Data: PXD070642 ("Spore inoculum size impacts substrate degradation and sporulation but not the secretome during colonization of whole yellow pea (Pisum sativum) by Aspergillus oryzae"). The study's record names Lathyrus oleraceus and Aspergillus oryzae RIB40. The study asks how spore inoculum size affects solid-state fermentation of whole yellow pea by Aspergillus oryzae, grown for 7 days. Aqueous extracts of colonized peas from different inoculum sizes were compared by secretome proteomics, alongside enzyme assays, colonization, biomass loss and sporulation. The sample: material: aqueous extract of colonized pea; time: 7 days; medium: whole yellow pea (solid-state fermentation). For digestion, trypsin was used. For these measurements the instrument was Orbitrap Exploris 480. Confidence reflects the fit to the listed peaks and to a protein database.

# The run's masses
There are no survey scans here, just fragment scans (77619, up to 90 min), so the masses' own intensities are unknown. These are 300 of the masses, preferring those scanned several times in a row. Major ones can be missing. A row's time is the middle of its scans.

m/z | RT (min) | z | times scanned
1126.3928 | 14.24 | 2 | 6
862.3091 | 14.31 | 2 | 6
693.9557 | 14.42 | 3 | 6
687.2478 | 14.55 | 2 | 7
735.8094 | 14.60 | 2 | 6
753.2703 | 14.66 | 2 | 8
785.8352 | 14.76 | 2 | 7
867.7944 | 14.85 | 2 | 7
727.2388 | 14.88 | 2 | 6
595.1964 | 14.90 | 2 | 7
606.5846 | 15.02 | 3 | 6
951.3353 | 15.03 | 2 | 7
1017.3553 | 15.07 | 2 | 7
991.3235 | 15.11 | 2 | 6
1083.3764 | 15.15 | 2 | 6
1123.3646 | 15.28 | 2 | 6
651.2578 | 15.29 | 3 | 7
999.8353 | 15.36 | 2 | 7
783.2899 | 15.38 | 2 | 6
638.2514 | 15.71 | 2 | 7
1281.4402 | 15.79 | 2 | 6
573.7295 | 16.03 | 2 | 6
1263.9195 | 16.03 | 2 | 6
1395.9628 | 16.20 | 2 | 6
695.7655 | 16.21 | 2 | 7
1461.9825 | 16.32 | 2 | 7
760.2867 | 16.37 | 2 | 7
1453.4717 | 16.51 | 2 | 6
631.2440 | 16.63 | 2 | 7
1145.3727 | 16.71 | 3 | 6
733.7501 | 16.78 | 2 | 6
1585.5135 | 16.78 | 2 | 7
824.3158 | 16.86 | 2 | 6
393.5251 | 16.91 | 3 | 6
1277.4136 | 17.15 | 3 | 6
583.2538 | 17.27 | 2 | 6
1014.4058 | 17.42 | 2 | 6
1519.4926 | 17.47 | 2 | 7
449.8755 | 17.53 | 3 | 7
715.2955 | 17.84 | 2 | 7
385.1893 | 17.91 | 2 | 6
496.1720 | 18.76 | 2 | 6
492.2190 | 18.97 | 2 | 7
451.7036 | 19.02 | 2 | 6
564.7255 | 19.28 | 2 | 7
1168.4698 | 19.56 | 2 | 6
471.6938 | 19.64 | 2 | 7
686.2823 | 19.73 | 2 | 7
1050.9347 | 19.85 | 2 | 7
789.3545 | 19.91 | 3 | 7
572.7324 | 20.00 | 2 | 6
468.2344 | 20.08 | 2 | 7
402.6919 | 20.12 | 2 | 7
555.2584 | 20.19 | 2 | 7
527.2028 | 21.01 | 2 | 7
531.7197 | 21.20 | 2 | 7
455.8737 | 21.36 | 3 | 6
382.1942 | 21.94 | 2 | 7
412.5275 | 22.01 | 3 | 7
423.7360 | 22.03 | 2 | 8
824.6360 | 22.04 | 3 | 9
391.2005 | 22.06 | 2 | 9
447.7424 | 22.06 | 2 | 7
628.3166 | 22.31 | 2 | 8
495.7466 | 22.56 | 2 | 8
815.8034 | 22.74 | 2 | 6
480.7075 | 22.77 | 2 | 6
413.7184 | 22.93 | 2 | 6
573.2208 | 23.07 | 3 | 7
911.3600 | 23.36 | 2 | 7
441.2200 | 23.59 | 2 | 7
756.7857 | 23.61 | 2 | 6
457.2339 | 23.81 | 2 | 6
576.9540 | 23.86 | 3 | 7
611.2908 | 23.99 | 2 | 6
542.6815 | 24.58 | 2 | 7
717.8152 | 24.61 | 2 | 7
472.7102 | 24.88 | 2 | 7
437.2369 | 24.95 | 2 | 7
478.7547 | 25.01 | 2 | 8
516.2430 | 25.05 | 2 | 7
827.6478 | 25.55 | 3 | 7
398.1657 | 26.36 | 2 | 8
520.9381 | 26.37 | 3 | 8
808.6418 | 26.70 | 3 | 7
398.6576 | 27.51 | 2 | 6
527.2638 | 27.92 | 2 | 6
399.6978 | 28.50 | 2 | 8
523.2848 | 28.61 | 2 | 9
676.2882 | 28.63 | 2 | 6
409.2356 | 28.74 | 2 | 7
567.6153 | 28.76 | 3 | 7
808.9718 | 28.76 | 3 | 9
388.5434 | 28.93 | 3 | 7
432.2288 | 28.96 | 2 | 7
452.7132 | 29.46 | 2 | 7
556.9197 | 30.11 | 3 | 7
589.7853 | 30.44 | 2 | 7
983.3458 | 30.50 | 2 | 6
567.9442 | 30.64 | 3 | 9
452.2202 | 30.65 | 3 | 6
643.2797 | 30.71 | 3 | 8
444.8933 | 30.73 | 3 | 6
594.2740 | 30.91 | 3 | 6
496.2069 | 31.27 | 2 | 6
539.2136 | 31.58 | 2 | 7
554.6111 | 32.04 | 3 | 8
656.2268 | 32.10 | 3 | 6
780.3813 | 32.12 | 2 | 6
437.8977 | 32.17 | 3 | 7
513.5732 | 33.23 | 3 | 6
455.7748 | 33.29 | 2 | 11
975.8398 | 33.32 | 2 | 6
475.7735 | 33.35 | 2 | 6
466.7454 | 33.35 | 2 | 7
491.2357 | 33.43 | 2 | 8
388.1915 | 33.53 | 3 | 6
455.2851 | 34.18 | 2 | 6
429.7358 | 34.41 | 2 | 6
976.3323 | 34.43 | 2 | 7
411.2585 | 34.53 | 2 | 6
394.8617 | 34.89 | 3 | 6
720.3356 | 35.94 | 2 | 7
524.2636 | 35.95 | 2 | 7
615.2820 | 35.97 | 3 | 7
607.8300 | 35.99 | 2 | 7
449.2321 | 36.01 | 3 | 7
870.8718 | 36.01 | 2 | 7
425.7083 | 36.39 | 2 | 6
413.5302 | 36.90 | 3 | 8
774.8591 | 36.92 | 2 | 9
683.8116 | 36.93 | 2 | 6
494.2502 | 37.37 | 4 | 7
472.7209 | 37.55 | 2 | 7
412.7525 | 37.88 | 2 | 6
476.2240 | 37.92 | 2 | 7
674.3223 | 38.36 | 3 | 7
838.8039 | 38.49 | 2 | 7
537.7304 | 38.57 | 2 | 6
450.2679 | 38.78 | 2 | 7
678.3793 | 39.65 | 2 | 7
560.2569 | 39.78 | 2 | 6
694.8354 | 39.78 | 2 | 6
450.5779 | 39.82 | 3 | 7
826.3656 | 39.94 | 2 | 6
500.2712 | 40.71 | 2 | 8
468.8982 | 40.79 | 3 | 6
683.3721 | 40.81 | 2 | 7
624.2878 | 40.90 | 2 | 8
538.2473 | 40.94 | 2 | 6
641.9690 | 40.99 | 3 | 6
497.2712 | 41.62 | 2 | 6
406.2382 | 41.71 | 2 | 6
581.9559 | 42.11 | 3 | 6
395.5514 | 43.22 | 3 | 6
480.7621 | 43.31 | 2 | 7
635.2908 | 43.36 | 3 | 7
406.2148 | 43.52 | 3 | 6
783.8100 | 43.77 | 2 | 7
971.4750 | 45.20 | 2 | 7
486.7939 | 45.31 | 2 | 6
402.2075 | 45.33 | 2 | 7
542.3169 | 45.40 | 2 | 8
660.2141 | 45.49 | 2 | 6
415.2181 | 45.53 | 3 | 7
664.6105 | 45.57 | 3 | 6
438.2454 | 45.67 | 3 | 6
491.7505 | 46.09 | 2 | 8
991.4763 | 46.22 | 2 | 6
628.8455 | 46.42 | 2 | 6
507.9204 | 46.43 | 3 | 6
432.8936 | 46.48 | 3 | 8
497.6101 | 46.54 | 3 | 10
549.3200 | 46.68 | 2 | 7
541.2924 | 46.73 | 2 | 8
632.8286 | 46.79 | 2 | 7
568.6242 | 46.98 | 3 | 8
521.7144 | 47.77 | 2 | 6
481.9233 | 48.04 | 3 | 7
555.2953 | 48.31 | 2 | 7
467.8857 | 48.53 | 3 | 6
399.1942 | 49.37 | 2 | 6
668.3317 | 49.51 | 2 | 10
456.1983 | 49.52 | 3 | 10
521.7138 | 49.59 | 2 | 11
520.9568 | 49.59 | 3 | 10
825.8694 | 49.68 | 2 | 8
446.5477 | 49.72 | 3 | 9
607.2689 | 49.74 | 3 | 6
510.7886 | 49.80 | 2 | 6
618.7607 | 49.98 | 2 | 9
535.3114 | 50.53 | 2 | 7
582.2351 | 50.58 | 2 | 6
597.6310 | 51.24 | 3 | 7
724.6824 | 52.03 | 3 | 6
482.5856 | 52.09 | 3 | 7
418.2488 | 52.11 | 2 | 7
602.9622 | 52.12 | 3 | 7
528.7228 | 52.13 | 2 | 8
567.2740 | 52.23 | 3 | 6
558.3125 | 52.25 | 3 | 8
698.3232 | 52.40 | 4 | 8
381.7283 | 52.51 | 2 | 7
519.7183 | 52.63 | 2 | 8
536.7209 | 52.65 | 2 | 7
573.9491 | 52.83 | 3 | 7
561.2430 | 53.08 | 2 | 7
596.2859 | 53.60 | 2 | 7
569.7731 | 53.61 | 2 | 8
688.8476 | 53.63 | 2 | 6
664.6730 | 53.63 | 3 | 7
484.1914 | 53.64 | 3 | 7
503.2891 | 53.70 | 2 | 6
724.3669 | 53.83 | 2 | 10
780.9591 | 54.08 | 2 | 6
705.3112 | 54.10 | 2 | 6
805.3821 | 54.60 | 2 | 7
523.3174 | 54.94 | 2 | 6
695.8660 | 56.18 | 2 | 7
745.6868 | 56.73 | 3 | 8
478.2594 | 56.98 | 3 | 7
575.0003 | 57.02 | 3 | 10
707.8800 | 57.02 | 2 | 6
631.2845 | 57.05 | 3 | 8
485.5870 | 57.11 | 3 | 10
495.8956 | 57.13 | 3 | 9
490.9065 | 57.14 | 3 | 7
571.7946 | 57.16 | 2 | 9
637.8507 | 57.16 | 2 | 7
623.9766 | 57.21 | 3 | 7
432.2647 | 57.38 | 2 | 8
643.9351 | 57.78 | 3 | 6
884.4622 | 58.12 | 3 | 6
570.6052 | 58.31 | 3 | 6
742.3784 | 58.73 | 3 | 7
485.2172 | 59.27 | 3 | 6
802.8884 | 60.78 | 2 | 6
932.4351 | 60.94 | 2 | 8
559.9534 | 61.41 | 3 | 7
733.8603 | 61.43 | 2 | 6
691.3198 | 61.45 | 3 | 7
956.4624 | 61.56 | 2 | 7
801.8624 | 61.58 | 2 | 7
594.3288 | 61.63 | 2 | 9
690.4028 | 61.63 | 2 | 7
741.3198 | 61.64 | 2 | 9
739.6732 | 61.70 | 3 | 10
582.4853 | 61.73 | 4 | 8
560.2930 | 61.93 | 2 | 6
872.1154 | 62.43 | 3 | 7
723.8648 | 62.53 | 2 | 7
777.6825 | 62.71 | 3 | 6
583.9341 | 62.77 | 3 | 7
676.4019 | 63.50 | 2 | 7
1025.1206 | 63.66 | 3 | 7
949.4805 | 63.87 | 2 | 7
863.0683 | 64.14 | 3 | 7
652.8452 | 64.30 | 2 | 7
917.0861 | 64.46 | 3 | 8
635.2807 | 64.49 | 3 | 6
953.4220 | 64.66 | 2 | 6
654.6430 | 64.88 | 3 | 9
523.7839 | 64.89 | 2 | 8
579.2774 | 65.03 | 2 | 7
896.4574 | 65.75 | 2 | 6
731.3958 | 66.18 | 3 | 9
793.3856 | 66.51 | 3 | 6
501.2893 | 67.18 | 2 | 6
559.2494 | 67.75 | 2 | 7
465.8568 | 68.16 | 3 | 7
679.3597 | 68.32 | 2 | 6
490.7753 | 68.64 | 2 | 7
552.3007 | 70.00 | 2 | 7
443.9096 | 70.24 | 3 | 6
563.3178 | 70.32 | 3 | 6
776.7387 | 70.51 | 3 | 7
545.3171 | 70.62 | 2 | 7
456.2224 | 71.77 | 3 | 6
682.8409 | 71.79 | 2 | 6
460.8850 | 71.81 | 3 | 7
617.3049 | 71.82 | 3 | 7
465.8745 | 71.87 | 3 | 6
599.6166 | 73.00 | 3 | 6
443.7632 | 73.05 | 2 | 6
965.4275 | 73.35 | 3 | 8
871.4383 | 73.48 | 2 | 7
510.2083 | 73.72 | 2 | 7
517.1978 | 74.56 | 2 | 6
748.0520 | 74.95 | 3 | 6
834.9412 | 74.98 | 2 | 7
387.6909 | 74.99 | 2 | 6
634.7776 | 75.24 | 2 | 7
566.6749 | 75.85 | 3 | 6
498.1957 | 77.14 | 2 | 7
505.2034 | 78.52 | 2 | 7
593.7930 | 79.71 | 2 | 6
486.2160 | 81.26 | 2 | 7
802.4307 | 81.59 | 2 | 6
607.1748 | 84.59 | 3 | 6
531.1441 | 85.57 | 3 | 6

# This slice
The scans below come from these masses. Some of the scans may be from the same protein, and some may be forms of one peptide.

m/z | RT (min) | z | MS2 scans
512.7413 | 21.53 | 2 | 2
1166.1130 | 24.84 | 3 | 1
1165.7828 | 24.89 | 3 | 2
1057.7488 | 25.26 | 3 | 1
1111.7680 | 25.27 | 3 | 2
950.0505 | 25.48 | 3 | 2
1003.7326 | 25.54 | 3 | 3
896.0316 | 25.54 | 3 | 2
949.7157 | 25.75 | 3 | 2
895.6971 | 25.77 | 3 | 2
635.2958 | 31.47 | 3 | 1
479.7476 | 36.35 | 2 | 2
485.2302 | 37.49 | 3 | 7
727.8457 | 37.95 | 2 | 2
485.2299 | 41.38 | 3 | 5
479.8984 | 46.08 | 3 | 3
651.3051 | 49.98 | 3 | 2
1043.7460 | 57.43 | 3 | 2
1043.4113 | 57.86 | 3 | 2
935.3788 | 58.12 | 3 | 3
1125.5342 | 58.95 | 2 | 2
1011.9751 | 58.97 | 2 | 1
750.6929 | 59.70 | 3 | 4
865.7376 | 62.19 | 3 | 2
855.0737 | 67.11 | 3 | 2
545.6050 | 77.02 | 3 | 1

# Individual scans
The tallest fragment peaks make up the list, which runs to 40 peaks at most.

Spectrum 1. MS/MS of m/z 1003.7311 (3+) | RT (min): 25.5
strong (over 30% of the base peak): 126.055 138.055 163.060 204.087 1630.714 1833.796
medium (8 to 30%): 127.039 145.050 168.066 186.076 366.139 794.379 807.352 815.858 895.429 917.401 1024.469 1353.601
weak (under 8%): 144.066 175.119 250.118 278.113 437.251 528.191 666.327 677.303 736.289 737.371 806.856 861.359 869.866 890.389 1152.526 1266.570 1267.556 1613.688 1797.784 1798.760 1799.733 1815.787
Sequence: N[Glycan:HexNAc2Hex6]YSNQETGANDYVR
Assignment confidence: fairly confident, 90%
Not ruled out: none in contention
Ions assigned: 204.09 [oxonium HexNAc] | 138.06 [oxonium HexNAc fragment] | 1833.80 [Y1] | 1630.71 [Y0] | 168.07 [oxonium HexNAc-2H2O] | 815.86 [Y0(2+)] | 366.14 [oxonium HexHexNAc] | 895.43 [y8] | 186.08 [oxonium HexNAc-H2O] | 794.38 [y7] | 1353.60 [y12] | 1024.47 [y9] | 917.40 [Y1(2+)] | 278.11 [b2] | 1266.57 [y11] | 666.33 [y5] | 175.12 [y1] | 250.12 [a2] | 528.19 [oxonium Hex2HexNAc] | 437.25 [y3] | 1152.53 [y10] | 144.07 [oxonium HexNAc fragment] | 736.29 [b6] | 677.30 [y12(2+)]

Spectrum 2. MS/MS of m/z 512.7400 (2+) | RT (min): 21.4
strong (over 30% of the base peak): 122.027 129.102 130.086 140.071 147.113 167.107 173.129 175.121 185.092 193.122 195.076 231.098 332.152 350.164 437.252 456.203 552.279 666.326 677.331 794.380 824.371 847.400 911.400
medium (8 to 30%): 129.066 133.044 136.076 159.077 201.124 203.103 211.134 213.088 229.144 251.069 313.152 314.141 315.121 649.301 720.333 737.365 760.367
Sequence: ETGANDYVR
Assignment confidence: confident, 99%
Not ruled out: none in contention
Ions assigned: 794.38 [y7] | 666.33 [y5] | 175.12 [y1] | 552.28 [y4] | 437.25 [y3] | 231.10 [b2] | 203.10 [a2] | 649.30 [y5-NH3] | 720.33 [y6-NH3] | 136.08 [imm. Y] | 737.37 [y6] | 213.09 [b2-H2O]

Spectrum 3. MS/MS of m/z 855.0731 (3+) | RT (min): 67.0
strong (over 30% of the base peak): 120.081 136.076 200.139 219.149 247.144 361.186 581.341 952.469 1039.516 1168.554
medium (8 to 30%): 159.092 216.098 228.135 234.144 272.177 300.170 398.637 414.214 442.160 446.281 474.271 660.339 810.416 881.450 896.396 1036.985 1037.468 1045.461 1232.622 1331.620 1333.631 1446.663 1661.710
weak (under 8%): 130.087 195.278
Sequence: FVNIWLENTDYESAANDPHLSK
Assignment confidence: confident, 99%
Not ruled out: none in contention
Ions assigned: 581.34 [y5] | 361.19 [b3] | 219.15 [a2] | 120.08 [imm. F] | 1039.52 [y10] | 200.14 [internal-NI-CO] | 1168.55 [y11] | 136.08 [imm. Y] | 247.14 [b2] | 952.47 [y9] | 881.45 [y8] | 474.27 [b4] | 272.18 [internal-IW-CO] | 228.14 [internal-NI] | 234.14 [y2] | 1331.62 [y12] | 159.09 [imm. W] | 810.42 [y7] | 1045.46 [y18(2+)] | 1446.66 [y13] | 300.17 [internal-IW] | 660.34 [b5] | 1661.71 [y15] | 216.10 [internal-NT] | 414.21 [internal-NIW] | 130.09 [y1-NH3]

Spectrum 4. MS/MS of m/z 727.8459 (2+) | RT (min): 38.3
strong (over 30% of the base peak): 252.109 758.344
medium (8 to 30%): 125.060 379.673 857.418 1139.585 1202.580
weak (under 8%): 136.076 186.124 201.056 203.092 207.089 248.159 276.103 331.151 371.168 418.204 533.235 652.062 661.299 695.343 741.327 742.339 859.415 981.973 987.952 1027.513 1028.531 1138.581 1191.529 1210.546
Sequence: HNPM[Oxidation]VFYDSVTK as its M+1 isotope
Assignment confidence: leaning, 65%
Not ruled out: anything else, doubtful, 35%
Ions assigned: 252.11 [b2] | 1202.58 [y10] | 1139.59 [y10-CH4SO isotope] | 1138.58 [y10-CH4SO] | 248.16 [y2] | 859.42 [y7] | 136.08 [imm. Y] | 331.15 [b3-H2O] | 695.34 [prec-CH4SO(2+)] | 742.34 [b6]

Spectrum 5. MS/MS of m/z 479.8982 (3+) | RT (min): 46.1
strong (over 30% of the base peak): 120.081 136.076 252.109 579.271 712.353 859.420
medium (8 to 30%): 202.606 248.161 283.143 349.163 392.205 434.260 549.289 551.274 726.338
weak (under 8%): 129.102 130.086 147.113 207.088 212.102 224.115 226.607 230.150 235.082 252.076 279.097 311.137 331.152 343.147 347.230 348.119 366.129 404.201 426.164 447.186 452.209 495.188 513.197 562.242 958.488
Sequence: HNPMVFYDSVTK
Assignment confidence: confident, 99%
Not ruled out: none in contention
Ions assigned: 120.08 [imm. F] | 252.11 [b2] | 712.35 [y6] | 136.08 [imm. Y] | 579.27 [b5] | 859.42 [y7] | 549.29 [y5] | 248.16 [y2] | 434.26 [y4] | 349.16 [b3] | 283.14 [internal-FY-CO] | 726.34 [b6] | 551.27 [a5] | 147.11 [y1] | 129.10 [y1-H2O] | 366.13 [internal-YDS] | 348.12 [internal-YDS-H2O] | 235.08 [b2-NH3] | 130.09 [y1-NH3] | 347.23 [y3] | 331.15 [b3-H2O] | 426.16 [internal-FYD] | 230.15 [y2-H2O] | 279.10 [internal-YD] | 562.24 [b5-NH3] | 224.12 [a2] | 311.14 [internal-FY] | 513.20 [internal-FYDS] | 958.49 [y8] | 212.10 [internal-NP]

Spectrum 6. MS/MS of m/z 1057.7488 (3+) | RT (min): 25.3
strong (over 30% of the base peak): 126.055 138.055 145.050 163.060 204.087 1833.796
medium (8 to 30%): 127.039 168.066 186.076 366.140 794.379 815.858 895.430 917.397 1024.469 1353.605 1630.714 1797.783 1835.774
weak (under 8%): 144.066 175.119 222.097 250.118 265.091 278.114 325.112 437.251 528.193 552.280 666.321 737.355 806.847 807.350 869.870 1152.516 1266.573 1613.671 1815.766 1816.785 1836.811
Sequence: N[Glycan:HexNAc2Hex7]YSNQETGANDYVR
Assignment confidence: fairly confident, 90%
Not ruled out: none in contention
Ions assigned: 204.09 [oxonium HexNAc] | 1833.80 [Y1] | 138.06 [oxonium HexNAc fragment] | 1630.71 [Y0] | 815.86 [Y0(2+)] | 168.07 [oxonium HexNAc-2H2O] | 366.14 [oxonium HexHexNAc] | 186.08 [oxonium HexNAc-H2O] | 895.43 [y8] | 917.40 [Y1(2+)] | 794.38 [y7] | 1353.61 [y12] | 1024.47 [y9] | 528.19 [oxonium Hex2HexNAc] | 278.11 [b2] | 666.32 [y5] | 1266.57 [y11] | 175.12 [y1] | 437.25 [y3] | 250.12 [a2] | 552.28 [y4] | 737.36 [y6] | 144.07 [oxonium HexNAc fragment]

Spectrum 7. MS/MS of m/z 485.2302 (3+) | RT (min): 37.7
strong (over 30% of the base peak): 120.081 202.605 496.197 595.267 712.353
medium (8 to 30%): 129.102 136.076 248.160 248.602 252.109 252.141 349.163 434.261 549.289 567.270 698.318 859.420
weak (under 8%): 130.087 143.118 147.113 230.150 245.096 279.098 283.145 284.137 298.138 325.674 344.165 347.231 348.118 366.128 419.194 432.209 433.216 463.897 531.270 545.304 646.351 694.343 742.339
Relative to scan 5, the neutral mass is about 16.00 Da heavier. Shared peaks include scan 5's b3, y1, y2, y3, y4, y5, y6 and y7. Shifted by that mass: scan 5's b5 to 595.27, b6 to 742.34.
Sequence: HNPM[Oxidation]VFYDSVTK
Assignment confidence: confident, 99%
Not ruled out: none in contention
Ions assigned: 120.08 [imm. F] | 712.35 [y6] | 496.20 [b4] | 595.27 [b5] | 252.11 [b2] | 248.60 [b4(2+)] | 136.08 [imm. Y] | 549.29 [y5] | 248.16 [y2] | 859.42 [y7] | 434.26 [y4] | 349.16 [b3] | 567.27 [a5] | 129.10 [y1-H2O] | 147.11 [y1] | 366.13 [internal-YDS] | 463.90 [prec-CH4SO(3+)] | 531.27 [b5-CH4SO] | 344.17 [internal-PM[Oxidation]V] | 348.12 [internal-YDS-H2O] | 347.23 [y3] | 130.09 [y1-NH3] | 742.34 [b6] | 279.10 [internal-YD] | 230.15 [y2-H2O] | 245.10 [internal-PM[Oxidation]] | 694.34 [y6-H2O] | 298.14 [b5(2+)]

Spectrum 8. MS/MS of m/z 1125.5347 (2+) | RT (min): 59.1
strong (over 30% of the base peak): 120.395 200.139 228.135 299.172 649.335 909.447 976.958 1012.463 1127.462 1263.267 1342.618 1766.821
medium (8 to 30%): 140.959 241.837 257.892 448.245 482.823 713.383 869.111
Sequence: NIAWGEYQEHLPYPGYQGK
Assignment confidence: tentative, 60%
Not ruled out: anything else, tentative, 40%
Ions assigned: 909.45 [y8] | 649.34 [y6] | 228.14 [b2] | 299.17 [b3] | 200.14 [a2]

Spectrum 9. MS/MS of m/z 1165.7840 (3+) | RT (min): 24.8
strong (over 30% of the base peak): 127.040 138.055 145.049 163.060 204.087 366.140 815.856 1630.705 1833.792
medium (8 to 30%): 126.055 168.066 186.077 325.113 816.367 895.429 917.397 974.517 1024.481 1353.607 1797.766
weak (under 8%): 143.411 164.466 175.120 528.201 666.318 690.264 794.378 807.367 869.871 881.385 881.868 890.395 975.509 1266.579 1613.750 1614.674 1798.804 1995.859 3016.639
Sequence: N[Glycan:HexNAc2Hex9]YSNQETGANDYVR
Assignment confidence: fairly confident, 90%
Not ruled out: none in contention
Ions assigned: 204.09 [oxonium HexNAc] | 1833.79 [Y1] | 138.06 [oxonium HexNAc fragment] | 366.14 [oxonium HexHexNAc] | 815.86 [Y0(2+)] | 1630.71 [Y0] | 168.07 [oxonium HexNAc-2H2O] | 917.40 [Y1(2+)] | 1353.61 [y12] | 186.08 [oxonium HexNAc-H2O] | 1024.48 [y9] | 895.43 [y8] | 175.12 [y1] | 528.20 [oxonium Hex2HexNAc] | 1266.58 [y11] | 794.38 [y7] | 666.32 [y5]

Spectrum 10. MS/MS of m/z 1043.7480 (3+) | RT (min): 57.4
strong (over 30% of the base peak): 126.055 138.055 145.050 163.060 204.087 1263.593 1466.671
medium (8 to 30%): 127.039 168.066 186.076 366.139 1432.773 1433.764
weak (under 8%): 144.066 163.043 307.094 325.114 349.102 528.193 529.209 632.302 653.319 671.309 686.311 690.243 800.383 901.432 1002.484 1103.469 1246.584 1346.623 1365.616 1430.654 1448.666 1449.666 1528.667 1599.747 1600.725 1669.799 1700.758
Sequence: N[Glycan:HexNAc2Hex9]FTTFYDDLK as its M+1 isotope
Assignment confidence: fairly confident, 90%
Not ruled out: none in contention
Ions assigned: 204.09 [oxonium HexNAc] | 1466.67 [Y1] | 1263.59 [Y0] | 138.06 [oxonium HexNAc fragment] | 366.14 [oxonium HexHexNAc] | 168.07 [oxonium HexNAc-2H2O] | 186.08 [oxonium HexNAc-H2O] | 528.19 [oxonium Hex2HexNAc] | 1002.48 [y8] | 800.38 [y6] | 901.43 [y7] | 632.30 [Y0(2+)] | 144.07 [oxonium HexNAc fragment] | 653.32 [y5]

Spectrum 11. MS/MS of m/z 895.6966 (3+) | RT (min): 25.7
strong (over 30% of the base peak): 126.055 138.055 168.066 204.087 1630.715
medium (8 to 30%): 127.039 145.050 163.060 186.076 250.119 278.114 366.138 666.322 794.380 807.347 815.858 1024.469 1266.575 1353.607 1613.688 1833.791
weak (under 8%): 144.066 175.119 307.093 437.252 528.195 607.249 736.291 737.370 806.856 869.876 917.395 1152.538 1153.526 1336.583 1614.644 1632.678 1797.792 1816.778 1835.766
Sequence: N[Glycan:HexNAc2Hex4]YSNQETGANDYVR
Assignment confidence: fairly confident, 90%
Not ruled out: none in contention
Ions assigned: 204.09 [oxonium HexNAc] | 138.06 [oxonium HexNAc fragment] | 1630.72 [Y0] | 168.07 [oxonium HexNAc-2H2O] | 1833.79 [Y1] | 186.08 [oxonium HexNAc-H2O] | 794.38 [y7] | 815.86 [Y0(2+)] | 366.14 [oxonium HexHexNAc] | 1353.61 [y12] | 1024.47 [y9] | 278.11 [b2] | 250.12 [a2] | 666.32 [y5] | 1266.58 [y11] | 1152.54 [y10] | 175.12 [y1] | 607.25 [b5] | 437.25 [y3] | 736.29 [b6] | 917.40 [Y1(2+)] | 528.20 [oxonium Hex2HexNAc] | 144.07 [oxonium HexNAc fragment] | 1336.58 [y12-NH3]

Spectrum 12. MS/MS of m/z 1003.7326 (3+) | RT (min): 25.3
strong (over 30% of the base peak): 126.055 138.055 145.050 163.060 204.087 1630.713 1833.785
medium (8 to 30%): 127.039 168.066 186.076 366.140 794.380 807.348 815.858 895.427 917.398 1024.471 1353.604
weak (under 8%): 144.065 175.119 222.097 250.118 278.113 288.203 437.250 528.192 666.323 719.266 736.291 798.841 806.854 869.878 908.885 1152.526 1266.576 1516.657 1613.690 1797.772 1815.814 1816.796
Sequence: N[Glycan:HexNAc2Hex6]YSNQETGANDYVR
Assignment confidence: fairly confident, 90%
Not ruled out: none in contention
Ions assigned: 204.09 [oxonium HexNAc] | 138.06 [oxonium HexNAc fragment] | 1833.79 [Y1] | 1630.71 [Y0] | 168.07 [oxonium HexNAc-2H2O] | 815.86 [Y0(2+)] | 366.14 [oxonium HexHexNAc] | 895.43 [y8] | 186.08 [oxonium HexNAc-H2O] | 794.38 [y7] | 1353.60 [y12] | 917.40 [Y1(2+)] | 1024.47 [y9] | 278.11 [b2] | 175.12 [y1] | 1266.58 [y11] | 528.19 [oxonium Hex2HexNAc] | 1152.53 [y10] | 666.32 [y5] | 250.12 [a2] | 437.25 [y3] | 736.29 [b6] | 144.07 [oxonium HexNAc fragment] | 719.27 [b6-NH3] | 1516.66 [y13]

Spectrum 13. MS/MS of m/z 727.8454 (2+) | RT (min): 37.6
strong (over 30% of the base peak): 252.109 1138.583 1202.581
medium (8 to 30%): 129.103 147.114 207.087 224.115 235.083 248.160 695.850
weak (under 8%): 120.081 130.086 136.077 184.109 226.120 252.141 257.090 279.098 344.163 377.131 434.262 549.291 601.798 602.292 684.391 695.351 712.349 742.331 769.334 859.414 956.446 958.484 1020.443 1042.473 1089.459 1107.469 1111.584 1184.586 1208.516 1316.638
Sequence: HNPM[Oxidation]VFYDSVTK as its M+1 isotope
Assignment confidence: confident, 98%
Not ruled out: none in contention
Ions assigned: 252.11 [b2] | 1138.58 [y10-CH4SO] | 1202.58 [y10] | 235.08 [b2-NH3] | 248.16 [y2] | 224.12 [a2] | 147.11 [y1] | 129.10 [y1-H2O] | 434.26 [y4] | 859.41 [y7] | 120.08 [imm. F] | 958.48 [y8] | 601.80 [y10(2+)] | 130.09 [y1-NH3] | 1089.46 [b9-H2O] | 712.35 [y6] | 742.33 [b6] | 344.16 [internal-PM[Oxidation]V] | 1020.44 [b8] | 1316.64 [y11] | 1184.59 [y10-H2O] | 1107.47 [b9] | 549.29 [y5] | 136.08 [imm. Y] | 279.10 [internal-YD]

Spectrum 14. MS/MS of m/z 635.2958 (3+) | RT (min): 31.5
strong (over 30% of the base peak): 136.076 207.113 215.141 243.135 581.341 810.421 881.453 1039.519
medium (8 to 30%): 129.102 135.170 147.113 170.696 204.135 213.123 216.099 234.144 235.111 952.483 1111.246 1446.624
Against scan 3, this peptide measures about 659.33 Da lighter. The peaks in common include scan 3's y2, y5, y7, y8, y9 and y10.
Sequence: LENTDYESAANDPHLSK
Assignment confidence: confident, 99%
Not ruled out: none in contention
Ions assigned: 136.08 [imm. Y] | 581.34 [y5] | 215.14 [a2] | 243.14 [b2] | 881.45 [y8] | 1039.52 [y10] | 810.42 [y7] | 129.10 [y1-H2O] | 147.11 [y1] | 1446.62 [y13] | 234.14 [y2] | 216.10 [internal-NT] | 952.48 [y9]

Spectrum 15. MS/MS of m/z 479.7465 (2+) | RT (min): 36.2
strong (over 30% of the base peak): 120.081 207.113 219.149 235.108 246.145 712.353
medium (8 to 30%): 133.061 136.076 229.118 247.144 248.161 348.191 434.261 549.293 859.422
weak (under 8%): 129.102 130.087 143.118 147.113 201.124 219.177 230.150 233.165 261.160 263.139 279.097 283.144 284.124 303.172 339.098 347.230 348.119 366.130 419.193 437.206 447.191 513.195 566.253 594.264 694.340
Relative to scan 5, the neutral mass is about 479.19 Da lighter. Recurring here: scan 5's y1, y2, y3, y4, y5, y6 and y7. Moved by the same mass: scan 5's b6 to 247.14 (b2 here).
Sequence: VFYDSVTK
Assignment confidence: confident, 99%
Not ruled out: none in contention
Ions assigned: 120.08 [imm. F] | 219.15 [a2] | 712.35 [y6] | 859.42 [y7] | 248.16 [y2] | 136.08 [imm. Y] | 434.26 [y4] | 549.29 [y5] | 247.14 [b2] | 129.10 [y1-H2O] | 366.13 [internal-YDS] | 147.11 [y1] | 348.12 [internal-YDS-H2O] | 279.10 [internal-YD] | 130.09 [y1-NH3] | 230.15 [y2-H2O] | 347.23 [y3] | 513.20 [internal-FYDS] | 694.34 [y6-H2O] | 201.12 [internal-VT]

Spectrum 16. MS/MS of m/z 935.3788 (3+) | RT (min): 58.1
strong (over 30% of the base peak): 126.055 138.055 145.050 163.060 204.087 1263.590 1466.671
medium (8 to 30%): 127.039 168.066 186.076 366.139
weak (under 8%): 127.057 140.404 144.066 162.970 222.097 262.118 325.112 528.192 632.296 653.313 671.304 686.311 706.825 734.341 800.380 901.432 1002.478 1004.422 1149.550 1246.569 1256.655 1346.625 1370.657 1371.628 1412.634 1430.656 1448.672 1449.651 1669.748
Sequence: N[Glycan:HexNAc2Hex7]FTTFYDDLK
Assignment confidence: fairly confident, 90%
Not ruled out: none in contention
Ions assigned: 204.09 [oxonium HexNAc] | 1466.67 [Y1] | 1263.59 [Y0] | 138.06 [oxonium HexNAc fragment] | 168.07 [oxonium HexNAc-2H2O] | 366.14 [oxonium HexHexNAc] | 186.08 [oxonium HexNAc-H2O] | 1002.48 [y8] | 528.19 [oxonium Hex2HexNAc] | 901.43 [y7] | 653.31 [y5] | 800.38 [y6] | 144.07 [oxonium HexNAc fragment] | 632.30 [Y0(2+)] | 262.12 [b2] | 1149.55 [y9] | 1669.75 [Y2]

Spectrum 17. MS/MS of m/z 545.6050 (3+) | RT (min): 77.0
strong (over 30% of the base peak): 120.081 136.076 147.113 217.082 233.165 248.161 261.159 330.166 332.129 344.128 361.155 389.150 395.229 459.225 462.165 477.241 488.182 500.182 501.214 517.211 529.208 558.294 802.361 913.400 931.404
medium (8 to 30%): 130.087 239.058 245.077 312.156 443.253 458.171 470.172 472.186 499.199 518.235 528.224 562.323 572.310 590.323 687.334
Sequence: FLSELLEDEYFTK as its M+1 isotope
Assignment confidence: confident, 99%
Not ruled out: none in contention
Ions assigned: 120.08 [imm. F] | 802.36 [y6] | 330.17 [internal-LSE] | 931.40 [y7] | 248.16 [y2] | 395.23 [y3] | 136.08 [imm. Y] | 558.29 [y4] | 217.08 [internal-SE] | 233.17 [a2] | 261.16 [b2] | 459.23 [b4-H2O] | 913.40 [y7-H2O] | 147.11 [y1] | 687.33 [y5] | 590.32 [b5] | 562.32 [a5] | 130.09 [y1-NH3] | 245.08 [internal-ED] | 572.31 [b5-H2O] | 312.16 [internal-LSE-H2O] | 443.25 [internal-LSEL]

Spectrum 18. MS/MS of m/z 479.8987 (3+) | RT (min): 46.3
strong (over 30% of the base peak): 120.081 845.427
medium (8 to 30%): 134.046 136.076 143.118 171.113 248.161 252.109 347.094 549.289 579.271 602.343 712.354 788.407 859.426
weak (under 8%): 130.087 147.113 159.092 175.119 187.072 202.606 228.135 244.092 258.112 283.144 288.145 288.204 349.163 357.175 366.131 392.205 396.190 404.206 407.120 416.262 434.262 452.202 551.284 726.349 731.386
The same precursor as scan 5 and at about the same time. Shared peaks include scan 5's b5, b6, y1, y2, y4, y5, y6 and y7.
Sequence: HNPMVFYDSVTK
Assignment confidence: confident, 99%
Not ruled out: none in contention
Ions assigned: 120.08 [imm. F] | 136.08 [imm. Y] | 252.11 [b2] | 712.35 [y6] | 579.27 [b5] | 549.29 [y5] | 859.43 [y7] | 248.16 [y2] | 349.16 [b3] | 147.11 [y1] | 434.26 [y4] | 726.35 [b6] | 366.13 [internal-YDS] | 130.09 [y1-NH3]

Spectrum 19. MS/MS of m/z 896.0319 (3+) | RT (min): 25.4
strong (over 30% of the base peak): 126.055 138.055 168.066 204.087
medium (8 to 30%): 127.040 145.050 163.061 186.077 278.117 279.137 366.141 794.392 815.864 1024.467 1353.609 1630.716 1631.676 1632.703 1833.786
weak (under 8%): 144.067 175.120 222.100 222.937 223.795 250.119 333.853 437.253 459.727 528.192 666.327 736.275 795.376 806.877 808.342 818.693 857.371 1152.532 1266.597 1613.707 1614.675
Sequence: N[Glycan:HexNAc2Hex4]YSNQETGANDYVR as its M+1 isotope
Assignment confidence: fairly confident, 90%
Not ruled out: none in contention
Ions assigned: 204.09 [oxonium HexNAc] | 138.06 [oxonium HexNAc fragment] | 168.07 [oxonium HexNAc-2H2O] | 1630.72 [Y0] | 1833.79 [Y1] | 815.86 [Y0(2+)] | 366.14 [oxonium HexHexNAc] | 186.08 [oxonium HexNAc-H2O] | 1024.47 [y9] | 794.39 [y7] | 1353.61 [y12] | 278.12 [b2] | 1152.53 [y10] | 250.12 [a2] | 666.33 [y5] | 175.12 [y1] | 437.25 [y3] | 528.19 [oxonium Hex2HexNAc] | 144.07 [oxonium HexNAc fragment]

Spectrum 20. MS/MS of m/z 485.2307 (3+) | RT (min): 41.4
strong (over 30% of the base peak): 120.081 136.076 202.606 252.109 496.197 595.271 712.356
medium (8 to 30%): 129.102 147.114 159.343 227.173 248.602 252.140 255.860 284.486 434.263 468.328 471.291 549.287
Same precursor as scan 7, but 4 min later. Shared peaks include scan 7's b2, b4, b4(2+), b5, y1, y4, y5 and y6.
Sequence: HNPM[Oxidation]VFYDSVTK
Assignment confidence: confident, 99%
Not ruled out: none in contention
Ions assigned: 120.08 [imm. F] | 136.08 [imm. Y] | 595.27 [b5] | 496.20 [b4] | 712.36 [y6] | 252.11 [b2] | 248.60 [b4(2+)] | 147.11 [y1] | 129.10 [y1-H2O] | 434.26 [y4] | 549.29 [y5]

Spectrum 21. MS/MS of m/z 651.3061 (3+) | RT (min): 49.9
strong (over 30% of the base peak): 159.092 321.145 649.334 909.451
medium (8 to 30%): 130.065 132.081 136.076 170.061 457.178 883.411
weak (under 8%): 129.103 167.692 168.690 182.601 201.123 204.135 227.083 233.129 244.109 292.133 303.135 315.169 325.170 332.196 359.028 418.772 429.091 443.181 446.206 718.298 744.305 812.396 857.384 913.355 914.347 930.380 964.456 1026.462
Sequence: WGEYQEHLPYPGYQGK
Assignment confidence: confident, 99%
Not ruled out: none in contention
Ions assigned: 649.33 [y6] | 159.09 [imm. W] | 909.45 [y8] | 136.08 [imm. Y] | 457.18 [b7-NH3(2+)] | 883.41 [y15(2+)] | 913.36 [b7-NH3] | 204.14 [y2] | 812.40 [y7] | 129.10 [y1-H2O] | 244.11 [b2] | 930.38 [b7] | 315.17 [y3-NH3] | 446.21 [internal-PGYQ] | 332.20 [y3] | 325.17 [y6(2+)]

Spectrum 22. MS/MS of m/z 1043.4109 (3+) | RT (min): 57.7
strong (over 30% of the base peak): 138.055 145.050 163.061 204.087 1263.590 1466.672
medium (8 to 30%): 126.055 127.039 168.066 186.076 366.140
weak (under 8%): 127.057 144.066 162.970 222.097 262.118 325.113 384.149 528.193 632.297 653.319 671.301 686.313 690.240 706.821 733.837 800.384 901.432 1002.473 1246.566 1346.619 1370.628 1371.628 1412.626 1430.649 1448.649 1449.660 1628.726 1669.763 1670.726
Sequence: N[Glycan:HexNAc2Hex9]FTTFYDDLK
Assignment confidence: fairly confident, 90%
Not ruled out: none in contention
Ions assigned: 204.09 [oxonium HexNAc] | 1466.67 [Y1] | 1263.59 [Y0] | 138.06 [oxonium HexNAc fragment] | 366.14 [oxonium HexHexNAc] | 168.07 [oxonium HexNAc-2H2O] | 186.08 [oxonium HexNAc-H2O] | 1002.47 [y8] | 528.19 [oxonium Hex2HexNAc] | 901.43 [y7] | 653.32 [y5] | 800.38 [y6] | 632.30 [Y0(2+)] | 1669.76 [Y2] | 733.84 [Y1(2+)] | 262.12 [b2] | 144.07 [oxonium HexNAc fragment]

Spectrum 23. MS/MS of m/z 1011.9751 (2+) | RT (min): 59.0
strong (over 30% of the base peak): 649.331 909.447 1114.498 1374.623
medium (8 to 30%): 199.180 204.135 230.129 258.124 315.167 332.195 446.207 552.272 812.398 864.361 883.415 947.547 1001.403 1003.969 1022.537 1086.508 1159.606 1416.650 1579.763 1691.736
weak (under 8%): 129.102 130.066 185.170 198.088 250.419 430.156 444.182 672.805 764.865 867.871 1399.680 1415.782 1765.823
Relative to scan 21, the neutral mass is about 71.04 Da heavier. The peaks in common include that scan's y2, y3, y6, y7, y8 and y15(2+). Moved by the same mass: that scan's b7 to 1001.40 (b8 here).
Sequence: AWGEYQEHLPYPGYQGK
Assignment confidence: confident, 99%
Not ruled out: none in contention
Ions assigned: 649.33 [y6] | 909.45 [y8] | 1114.50 [b9] | 1374.62 [b11] | 1001.40 [b8] | 883.42 [y15(2+)] | 1022.54 [y9] | 1086.51 [a9] | 204.14 [y2] | 332.20 [y3] | 1159.61 [y10] | 258.12 [b2] | 230.13 [a2] | 1579.76 [y13] | 446.21 [internal-PGYQ] | 864.36 [b7] | 315.17 [y3-NH3] | 812.40 [y7] | 1691.74 [b14] | 552.27 [y5] | 1399.68 [y12-NH3] | 1765.82 [y15] | 444.18 [b4] | 129.10 [y1-H2O]

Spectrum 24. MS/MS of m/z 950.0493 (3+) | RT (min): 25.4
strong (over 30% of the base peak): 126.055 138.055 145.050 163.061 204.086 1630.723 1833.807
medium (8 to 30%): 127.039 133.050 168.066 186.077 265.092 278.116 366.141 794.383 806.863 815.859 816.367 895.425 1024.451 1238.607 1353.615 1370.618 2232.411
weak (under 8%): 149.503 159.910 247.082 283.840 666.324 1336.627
Sequence: N[Glycan:HexNAc2Hex5]YSNQETGANDYVR as its M+1 isotope
Assignment confidence: fairly confident, 90%
Not ruled out: none in contention
Ions assigned: 204.09 [oxonium HexNAc] | 138.06 [oxonium HexNAc fragment] | 1630.72 [Y0] | 1833.81 [Y1] | 168.07 [oxonium HexNAc-2H2O] | 186.08 [oxonium HexNAc-H2O] | 366.14 [oxonium HexHexNAc] | 895.43 [y8] | 794.38 [y7] | 816.37 [Y0(2+) isotope] | 815.86 [Y0(2+)] | 278.12 [b2] | 1353.62 [y12] | 666.32 [y5]

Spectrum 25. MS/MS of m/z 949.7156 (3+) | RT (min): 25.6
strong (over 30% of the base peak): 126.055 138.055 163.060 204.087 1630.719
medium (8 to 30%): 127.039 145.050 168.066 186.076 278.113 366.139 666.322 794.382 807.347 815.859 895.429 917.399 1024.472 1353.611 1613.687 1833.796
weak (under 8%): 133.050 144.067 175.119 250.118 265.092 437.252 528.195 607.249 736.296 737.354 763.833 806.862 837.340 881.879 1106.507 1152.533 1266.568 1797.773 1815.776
Sequence: N[Glycan:HexNAc2Hex5]YSNQETGANDYVR
Assignment confidence: fairly confident, 90%
Not ruled out: none in contention
Ions assigned: 204.09 [oxonium HexNAc] | 138.06 [oxonium HexNAc fragment] | 1630.72 [Y0] | 168.07 [oxonium HexNAc-2H2O] | 815.86 [Y0(2+)] | 1833.80 [Y1] | 366.14 [oxonium HexHexNAc] | 895.43 [y8] | 794.38 [y7] | 186.08 [oxonium HexNAc-H2O] | 1353.61 [y12] | 1024.47 [y9] | 917.40 [Y1(2+)] | 278.11 [b2] | 666.32 [y5] | 250.12 [a2] | 1266.57 [y11] | 175.12 [y1] | 1152.53 [y10] | 437.25 [y3] | 737.35 [y6] | 607.25 [b5] | 528.20 [oxonium Hex2HexNAc] | 144.07 [oxonium HexNAc fragment] | 736.30 [b6] | 837.34 [b7]

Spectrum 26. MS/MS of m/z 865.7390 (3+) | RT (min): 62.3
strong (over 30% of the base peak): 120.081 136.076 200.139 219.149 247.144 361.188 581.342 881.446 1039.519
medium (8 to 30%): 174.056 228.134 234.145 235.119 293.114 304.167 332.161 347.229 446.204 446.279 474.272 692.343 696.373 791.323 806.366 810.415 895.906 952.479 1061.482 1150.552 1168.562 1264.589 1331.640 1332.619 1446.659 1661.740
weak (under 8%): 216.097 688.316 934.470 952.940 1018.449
Relative to scan 3, this peptide measures about 32.00 Da heavier. Shared peaks include scan 3's y7, y8, y9, y10, y11, y12, y13 and y15. Shifted by that mass, divided by the ion's charge: scan 3's b5 to 692.34, y18(2+) to 1061.48.
Sequence: FVNIW[Dioxidation]LENTDYESAANDPHLSK
Assignment confidence: fairly confident, 90%
Not ruled out: none in contention
Ions assigned: 581.34 [y5] | 219.15 [a2] | 120.08 [imm. F] | 136.08 [imm. Y] | 361.19 [b3] | 1039.52 [y10] | 247.14 [b2] | 881.45 [y8] | 200.14 [internal-NI-CO] | 952.48 [y9] | 1168.56 [y11] | 810.42 [y7] | 234.15 [y2] | 446.20 [internal-NIW[Dioxidation]] | 1331.64 [y12] | 1446.66 [y13] | 332.16 [internal-IW[Dioxidation]] | 228.13 [internal-NI] | 696.37 [y6] | 235.12 [internal-PH] | 347.23 [y3] | 1661.74 [y15] | 474.27 [b4] | 1264.59 [b10] | 1061.48 [y18(2+)] | 895.91 [y16(2+)] | 304.17 [internal-IW[Dioxidation]-CO] | 293.11 [internal-YE] | 1150.55 [y11-H2O] | 446.28 [a4] | 692.34 [b5] | 216.10 [internal-NT] | 934.47 [b7]

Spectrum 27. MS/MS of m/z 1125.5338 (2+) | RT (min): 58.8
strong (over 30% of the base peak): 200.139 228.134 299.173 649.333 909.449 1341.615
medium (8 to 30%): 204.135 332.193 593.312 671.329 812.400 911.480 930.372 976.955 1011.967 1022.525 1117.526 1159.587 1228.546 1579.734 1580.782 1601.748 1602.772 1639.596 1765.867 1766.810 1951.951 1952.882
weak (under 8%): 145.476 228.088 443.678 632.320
Relative to scan 23, the neutral mass is about 227.12 Da heavier. Shared peaks include scan 23's y2, y3, y6, y7, y8, y9, y10 and y13. Moved by the same mass: scan 23's b8 to 1228.55 (b10 here), b9 to 1341.62 (b11 here), b11 to 1601.75 (b13 here).
Sequence: NIAWGEYQEHLPYPGYQGK
Assignment confidence: confident, 99%
Not ruled out: none in contention
Ions assigned: 649.33 [y6] | 909.45 [y8] | 299.17 [b3] | 228.13 [b2] | 200.14 [a2] | 1341.62 [b11] | 1228.55 [b10] | 1022.53 [y9] | 1011.97 [y17(2+)] | 1601.75 [b13] | 1159.59 [y10] | 1579.73 [y13] | 204.14 [y2] | 332.19 [y3] | 812.40 [y7]

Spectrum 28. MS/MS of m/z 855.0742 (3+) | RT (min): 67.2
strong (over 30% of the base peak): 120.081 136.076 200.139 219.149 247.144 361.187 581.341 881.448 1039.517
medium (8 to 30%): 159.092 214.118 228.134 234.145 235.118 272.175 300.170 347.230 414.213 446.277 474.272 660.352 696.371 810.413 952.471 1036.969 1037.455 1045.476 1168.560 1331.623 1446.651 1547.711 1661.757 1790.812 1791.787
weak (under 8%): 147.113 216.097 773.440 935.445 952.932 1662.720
Same precursor as scan 3 and at about the same time. Shared peaks include scan 3's y5, y7, y8, y10, y11, y12, y13 and y18(2+).
Sequence: FVNIWLENTDYESAANDPHLSK
Assignment confidence: confident, 99%
Not ruled out: none in contention
Ions assigned: 581.34 [y5] | 361.19 [b3] | 219.15 [a2] | 120.08 [imm. F] | 1039.52 [y10] | 247.14 [b2] | 200.14 [internal-NI-CO] | 136.08 [imm. Y] | 881.45 [y8] | 1168.56 [y11] | 810.41 [y7] | 446.28 [a4] | 474.27 [b4] | 1331.62 [y12] | 234.15 [y2] | 272.18 [internal-IW-CO] | 1045.48 [y18(2+)] | 159.09 [imm. W] | 300.17 [internal-IW] | 1446.65 [y13] | 228.13 [internal-NI] | 414.21 [internal-NIW] | 347.23 [y3] | 660.35 [b5] | 696.37 [y6] | 1036.97 [y18-NH3(2+)] | 1547.71 [y14] | 214.12 [internal-VN] | 235.12 [internal-PH] | 773.44 [b6] | 216.10 [internal-NT] | 147.11 [y1]

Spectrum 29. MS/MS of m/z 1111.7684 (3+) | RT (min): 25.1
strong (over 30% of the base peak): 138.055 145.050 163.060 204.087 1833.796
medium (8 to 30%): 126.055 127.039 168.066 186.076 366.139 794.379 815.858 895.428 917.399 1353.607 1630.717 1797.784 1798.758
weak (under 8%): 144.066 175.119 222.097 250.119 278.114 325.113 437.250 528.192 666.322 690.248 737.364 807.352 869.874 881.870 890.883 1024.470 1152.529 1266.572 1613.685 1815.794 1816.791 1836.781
Sequence: N[Glycan:HexNAc2Hex8]YSNQETGANDYVR
Assignment confidence: fairly confident, 90%
Not ruled out: none in contention
Ions assigned: 204.09 [oxonium HexNAc] | 138.06 [oxonium HexNAc fragment] | 1833.80 [Y1] | 1630.72 [Y0] | 168.07 [oxonium HexNAc-2H2O] | 366.14 [oxonium HexHexNAc] | 815.86 [Y0(2+)] | 186.08 [oxonium HexNAc-H2O] | 917.40 [Y1(2+)] | 895.43 [y8] | 794.38 [y7] | 1353.61 [y12] | 528.19 [oxonium Hex2HexNAc] | 1024.47 [y9] | 666.32 [y5] | 175.12 [y1] | 278.11 [b2] | 1266.57 [y11] | 1152.53 [y10] | 250.12 [a2] | 437.25 [y3] | 144.07 [oxonium HexNAc fragment] | 737.36 [y6]

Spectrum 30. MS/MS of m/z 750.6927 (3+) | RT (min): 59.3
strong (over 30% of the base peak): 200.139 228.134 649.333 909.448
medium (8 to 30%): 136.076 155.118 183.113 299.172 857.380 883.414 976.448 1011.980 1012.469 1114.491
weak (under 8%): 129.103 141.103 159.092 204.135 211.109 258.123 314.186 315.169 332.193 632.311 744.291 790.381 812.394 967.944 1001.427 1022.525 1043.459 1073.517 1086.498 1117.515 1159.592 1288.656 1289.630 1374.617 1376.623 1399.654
The same neutral mass as scan 27, in a different charge state and at about the same time. Recurring here: scan 27's y2, y3, y6, y7, y8, y9, y10 and y17(2+).
Sequence: NIAWGEYQEHLPYPGYQGK
Assignment confidence: confident, 99%
Not ruled out: none in contention
Ions assigned: 200.14 [a2] | 649.33 [y6] | 228.13 [b2] | 909.45 [y8] | 299.17 [b3] | 1011.98 [y17(2+)] | 976.45 [y16(2+)] | 883.41 [y15(2+)] | 136.08 [imm. Y] | 204.14 [y2] | 159.09 [imm. W] | 129.10 [y1-H2O] | 332.19 [y3] | 967.94 [y16-NH3(2+)] | 1022.53 [y9] | 812.39 [y7] | 1159.59 [y10] | 632.31 [y6-NH3] | 315.17 [y3-NH3] | 790.38 [y13(2+)] | 1399.65 [y12-NH3] | 258.12 [internal-AW] | 211.11 [b2-NH3]

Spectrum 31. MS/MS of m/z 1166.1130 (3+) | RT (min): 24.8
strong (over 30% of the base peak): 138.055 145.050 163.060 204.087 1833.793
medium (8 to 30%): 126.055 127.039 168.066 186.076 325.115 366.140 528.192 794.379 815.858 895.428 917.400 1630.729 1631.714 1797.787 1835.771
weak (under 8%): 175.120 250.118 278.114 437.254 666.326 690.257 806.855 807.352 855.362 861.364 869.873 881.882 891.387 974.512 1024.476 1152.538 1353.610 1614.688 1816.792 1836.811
Sequence: N[Glycan:HexNAc2Hex9]YSNQETGANDYVR as its M+1 isotope
Assignment confidence: fairly confident, 90%
Not ruled out: none in contention
Ions assigned: 204.09 [oxonium HexNAc] | 1833.79 [Y1] | 138.06 [oxonium HexNAc fragment] | 366.14 [oxonium HexHexNAc] | 815.86 [Y0(2+)] | 168.07 [oxonium HexNAc-2H2O] | 1630.73 [Y0] | 917.40 [Y1(2+)] | 186.08 [oxonium HexNAc-H2O] | 794.38 [y7] | 528.19 [oxonium Hex2HexNAc] | 895.43 [y8] | 1024.48 [y9] | 1353.61 [y12] | 666.33 [y5] | 175.12 [y1] | 250.12 [a2] | 437.25 [y3] | 1152.54 [y10] | 278.11 [b2]

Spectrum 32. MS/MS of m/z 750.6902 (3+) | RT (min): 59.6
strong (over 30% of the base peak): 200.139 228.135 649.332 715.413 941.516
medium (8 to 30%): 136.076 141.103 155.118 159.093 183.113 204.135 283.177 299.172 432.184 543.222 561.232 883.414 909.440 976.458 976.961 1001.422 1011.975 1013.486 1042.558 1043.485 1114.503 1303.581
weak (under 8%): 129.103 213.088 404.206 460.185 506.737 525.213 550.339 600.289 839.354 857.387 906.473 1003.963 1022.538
Same neutral mass as scan 27, in a different charge state. The peaks in common include scan 27's b2, b3, y2, y6, y8, y9 and y17(2+).
Sequence: NIAWGEYQEHLPYPGYQGK
Assignment confidence: fairly confident, 90%
Not ruled out: none in contention
Ions assigned: 200.14 [a2] | 649.33 [y6] | 228.14 [b2] | 909.44 [y8] | 883.41 [y15(2+)] | 299.17 [b3] | 1011.98 [y17(2+)] | 976.96 [y16(2+) isotope] | 159.09 [imm. W] | 204.14 [y2] | 976.46 [y16(2+)] | 136.08 [imm. Y] | 1043.49 [b18-H2O(2+)] | 1022.54 [y9] | 129.10 [y1-H2O]

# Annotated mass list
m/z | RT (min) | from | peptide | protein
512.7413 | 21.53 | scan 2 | ETGANDYVR | Acid phosphatase (Q2U0U6)
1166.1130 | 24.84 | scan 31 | N[Glycan:HexNAc2Hex9]YSNQETGANDYVR as its M+1 isotope | Acid phosphatase (Q2U0U6)
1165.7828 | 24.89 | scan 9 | N[Glycan:HexNAc2Hex9]YSNQETGANDYVR | Acid phosphatase (Q2U0U6)
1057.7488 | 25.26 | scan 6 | N[Glycan:HexNAc2Hex7]YSNQETGANDYVR | Acid phosphatase (Q2U0U6)
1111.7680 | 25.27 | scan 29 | N[Glycan:HexNAc2Hex8]YSNQETGANDYVR | Acid phosphatase (Q2U0U6)
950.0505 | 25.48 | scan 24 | N[Glycan:HexNAc2Hex5]YSNQETGANDYVR as its M+1 isotope | Acid phosphatase (Q2U0U6)
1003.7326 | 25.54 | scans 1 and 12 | N[Glycan:HexNAc2Hex6]YSNQETGANDYVR | Acid phosphatase (Q2U0U6)
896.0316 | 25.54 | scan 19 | N[Glycan:HexNAc2Hex4]YSNQETGANDYVR as its M+1 isotope | Acid phosphatase (Q2U0U6)
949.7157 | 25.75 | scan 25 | N[Glycan:HexNAc2Hex5]YSNQETGANDYVR | Acid phosphatase (Q2U0U6)
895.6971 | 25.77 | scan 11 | N[Glycan:HexNAc2Hex4]YSNQETGANDYVR | Acid phosphatase (Q2U0U6)
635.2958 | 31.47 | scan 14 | LENTDYESAANDPHLSK | Acid phosphatase (Q2U0U6)
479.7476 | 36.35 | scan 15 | VFYDSVTK | Acid phosphatase (Q2U0U6)
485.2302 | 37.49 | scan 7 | HNPM[Oxidation]VFYDSVTK | Acid phosphatase (Q2U0U6)
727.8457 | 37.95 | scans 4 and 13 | HNPM[Oxidation]VFYDSVTK as its M+1 isotope | Acid phosphatase (Q2U0U6)
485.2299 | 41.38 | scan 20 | HNPM[Oxidation]VFYDSVTK | Acid phosphatase (Q2U0U6)
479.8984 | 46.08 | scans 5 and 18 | HNPMVFYDSVTK | Acid phosphatase (Q2U0U6)
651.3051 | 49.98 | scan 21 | WGEYQEHLPYPGYQGK | Acid phosphatase (Q2U0U6)
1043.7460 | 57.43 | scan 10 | N[Glycan:HexNAc2Hex9]FTTFYDDLK as its M+1 isotope | Acid phosphatase (Q2U0U6)
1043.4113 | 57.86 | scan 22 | N[Glycan:HexNAc2Hex9]FTTFYDDLK | Acid phosphatase (Q2U0U6)
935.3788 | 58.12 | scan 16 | N[Glycan:HexNAc2Hex7]FTTFYDDLK | Acid phosphatase (Q2U0U6)
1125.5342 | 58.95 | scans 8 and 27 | NIAWGEYQEHLPYPGYQGK | Acid phosphatase (Q2U0U6)
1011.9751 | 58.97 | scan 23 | AWGEYQEHLPYPGYQGK | Acid phosphatase (Q2U0U6)
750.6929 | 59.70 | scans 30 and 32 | NIAWGEYQEHLPYPGYQGK | Acid phosphatase (Q2U0U6)
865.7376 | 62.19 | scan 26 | FVNIW[Dioxidation]LENTDYESAANDPHLSK | Acid phosphatase (Q2U0U6)
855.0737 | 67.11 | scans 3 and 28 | FVNIWLENTDYESAANDPHLSK | Acid phosphatase (Q2U0U6)
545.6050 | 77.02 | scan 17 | FLSELLEDEYFTK as its M+1 isotope | Acid phosphatase (Q2U0U6)

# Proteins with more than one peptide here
- Scans 1, 2, 3, 5, 6, 7, 9, 10, 11, 12, 13, 14, 15, 16, 17, 18, 19, 20, 21, 22, 23, 24, 25, 26, 27, 28, 29, 30, 31 and 32: 11 peptides of Acid phosphatase (AO090011000300, Q2U0U6). These scans cover residues 56-77, 133-165, 167-178, 188-197 and 230-242 of its 418 residues. Scans 4 and 8 may belong here too.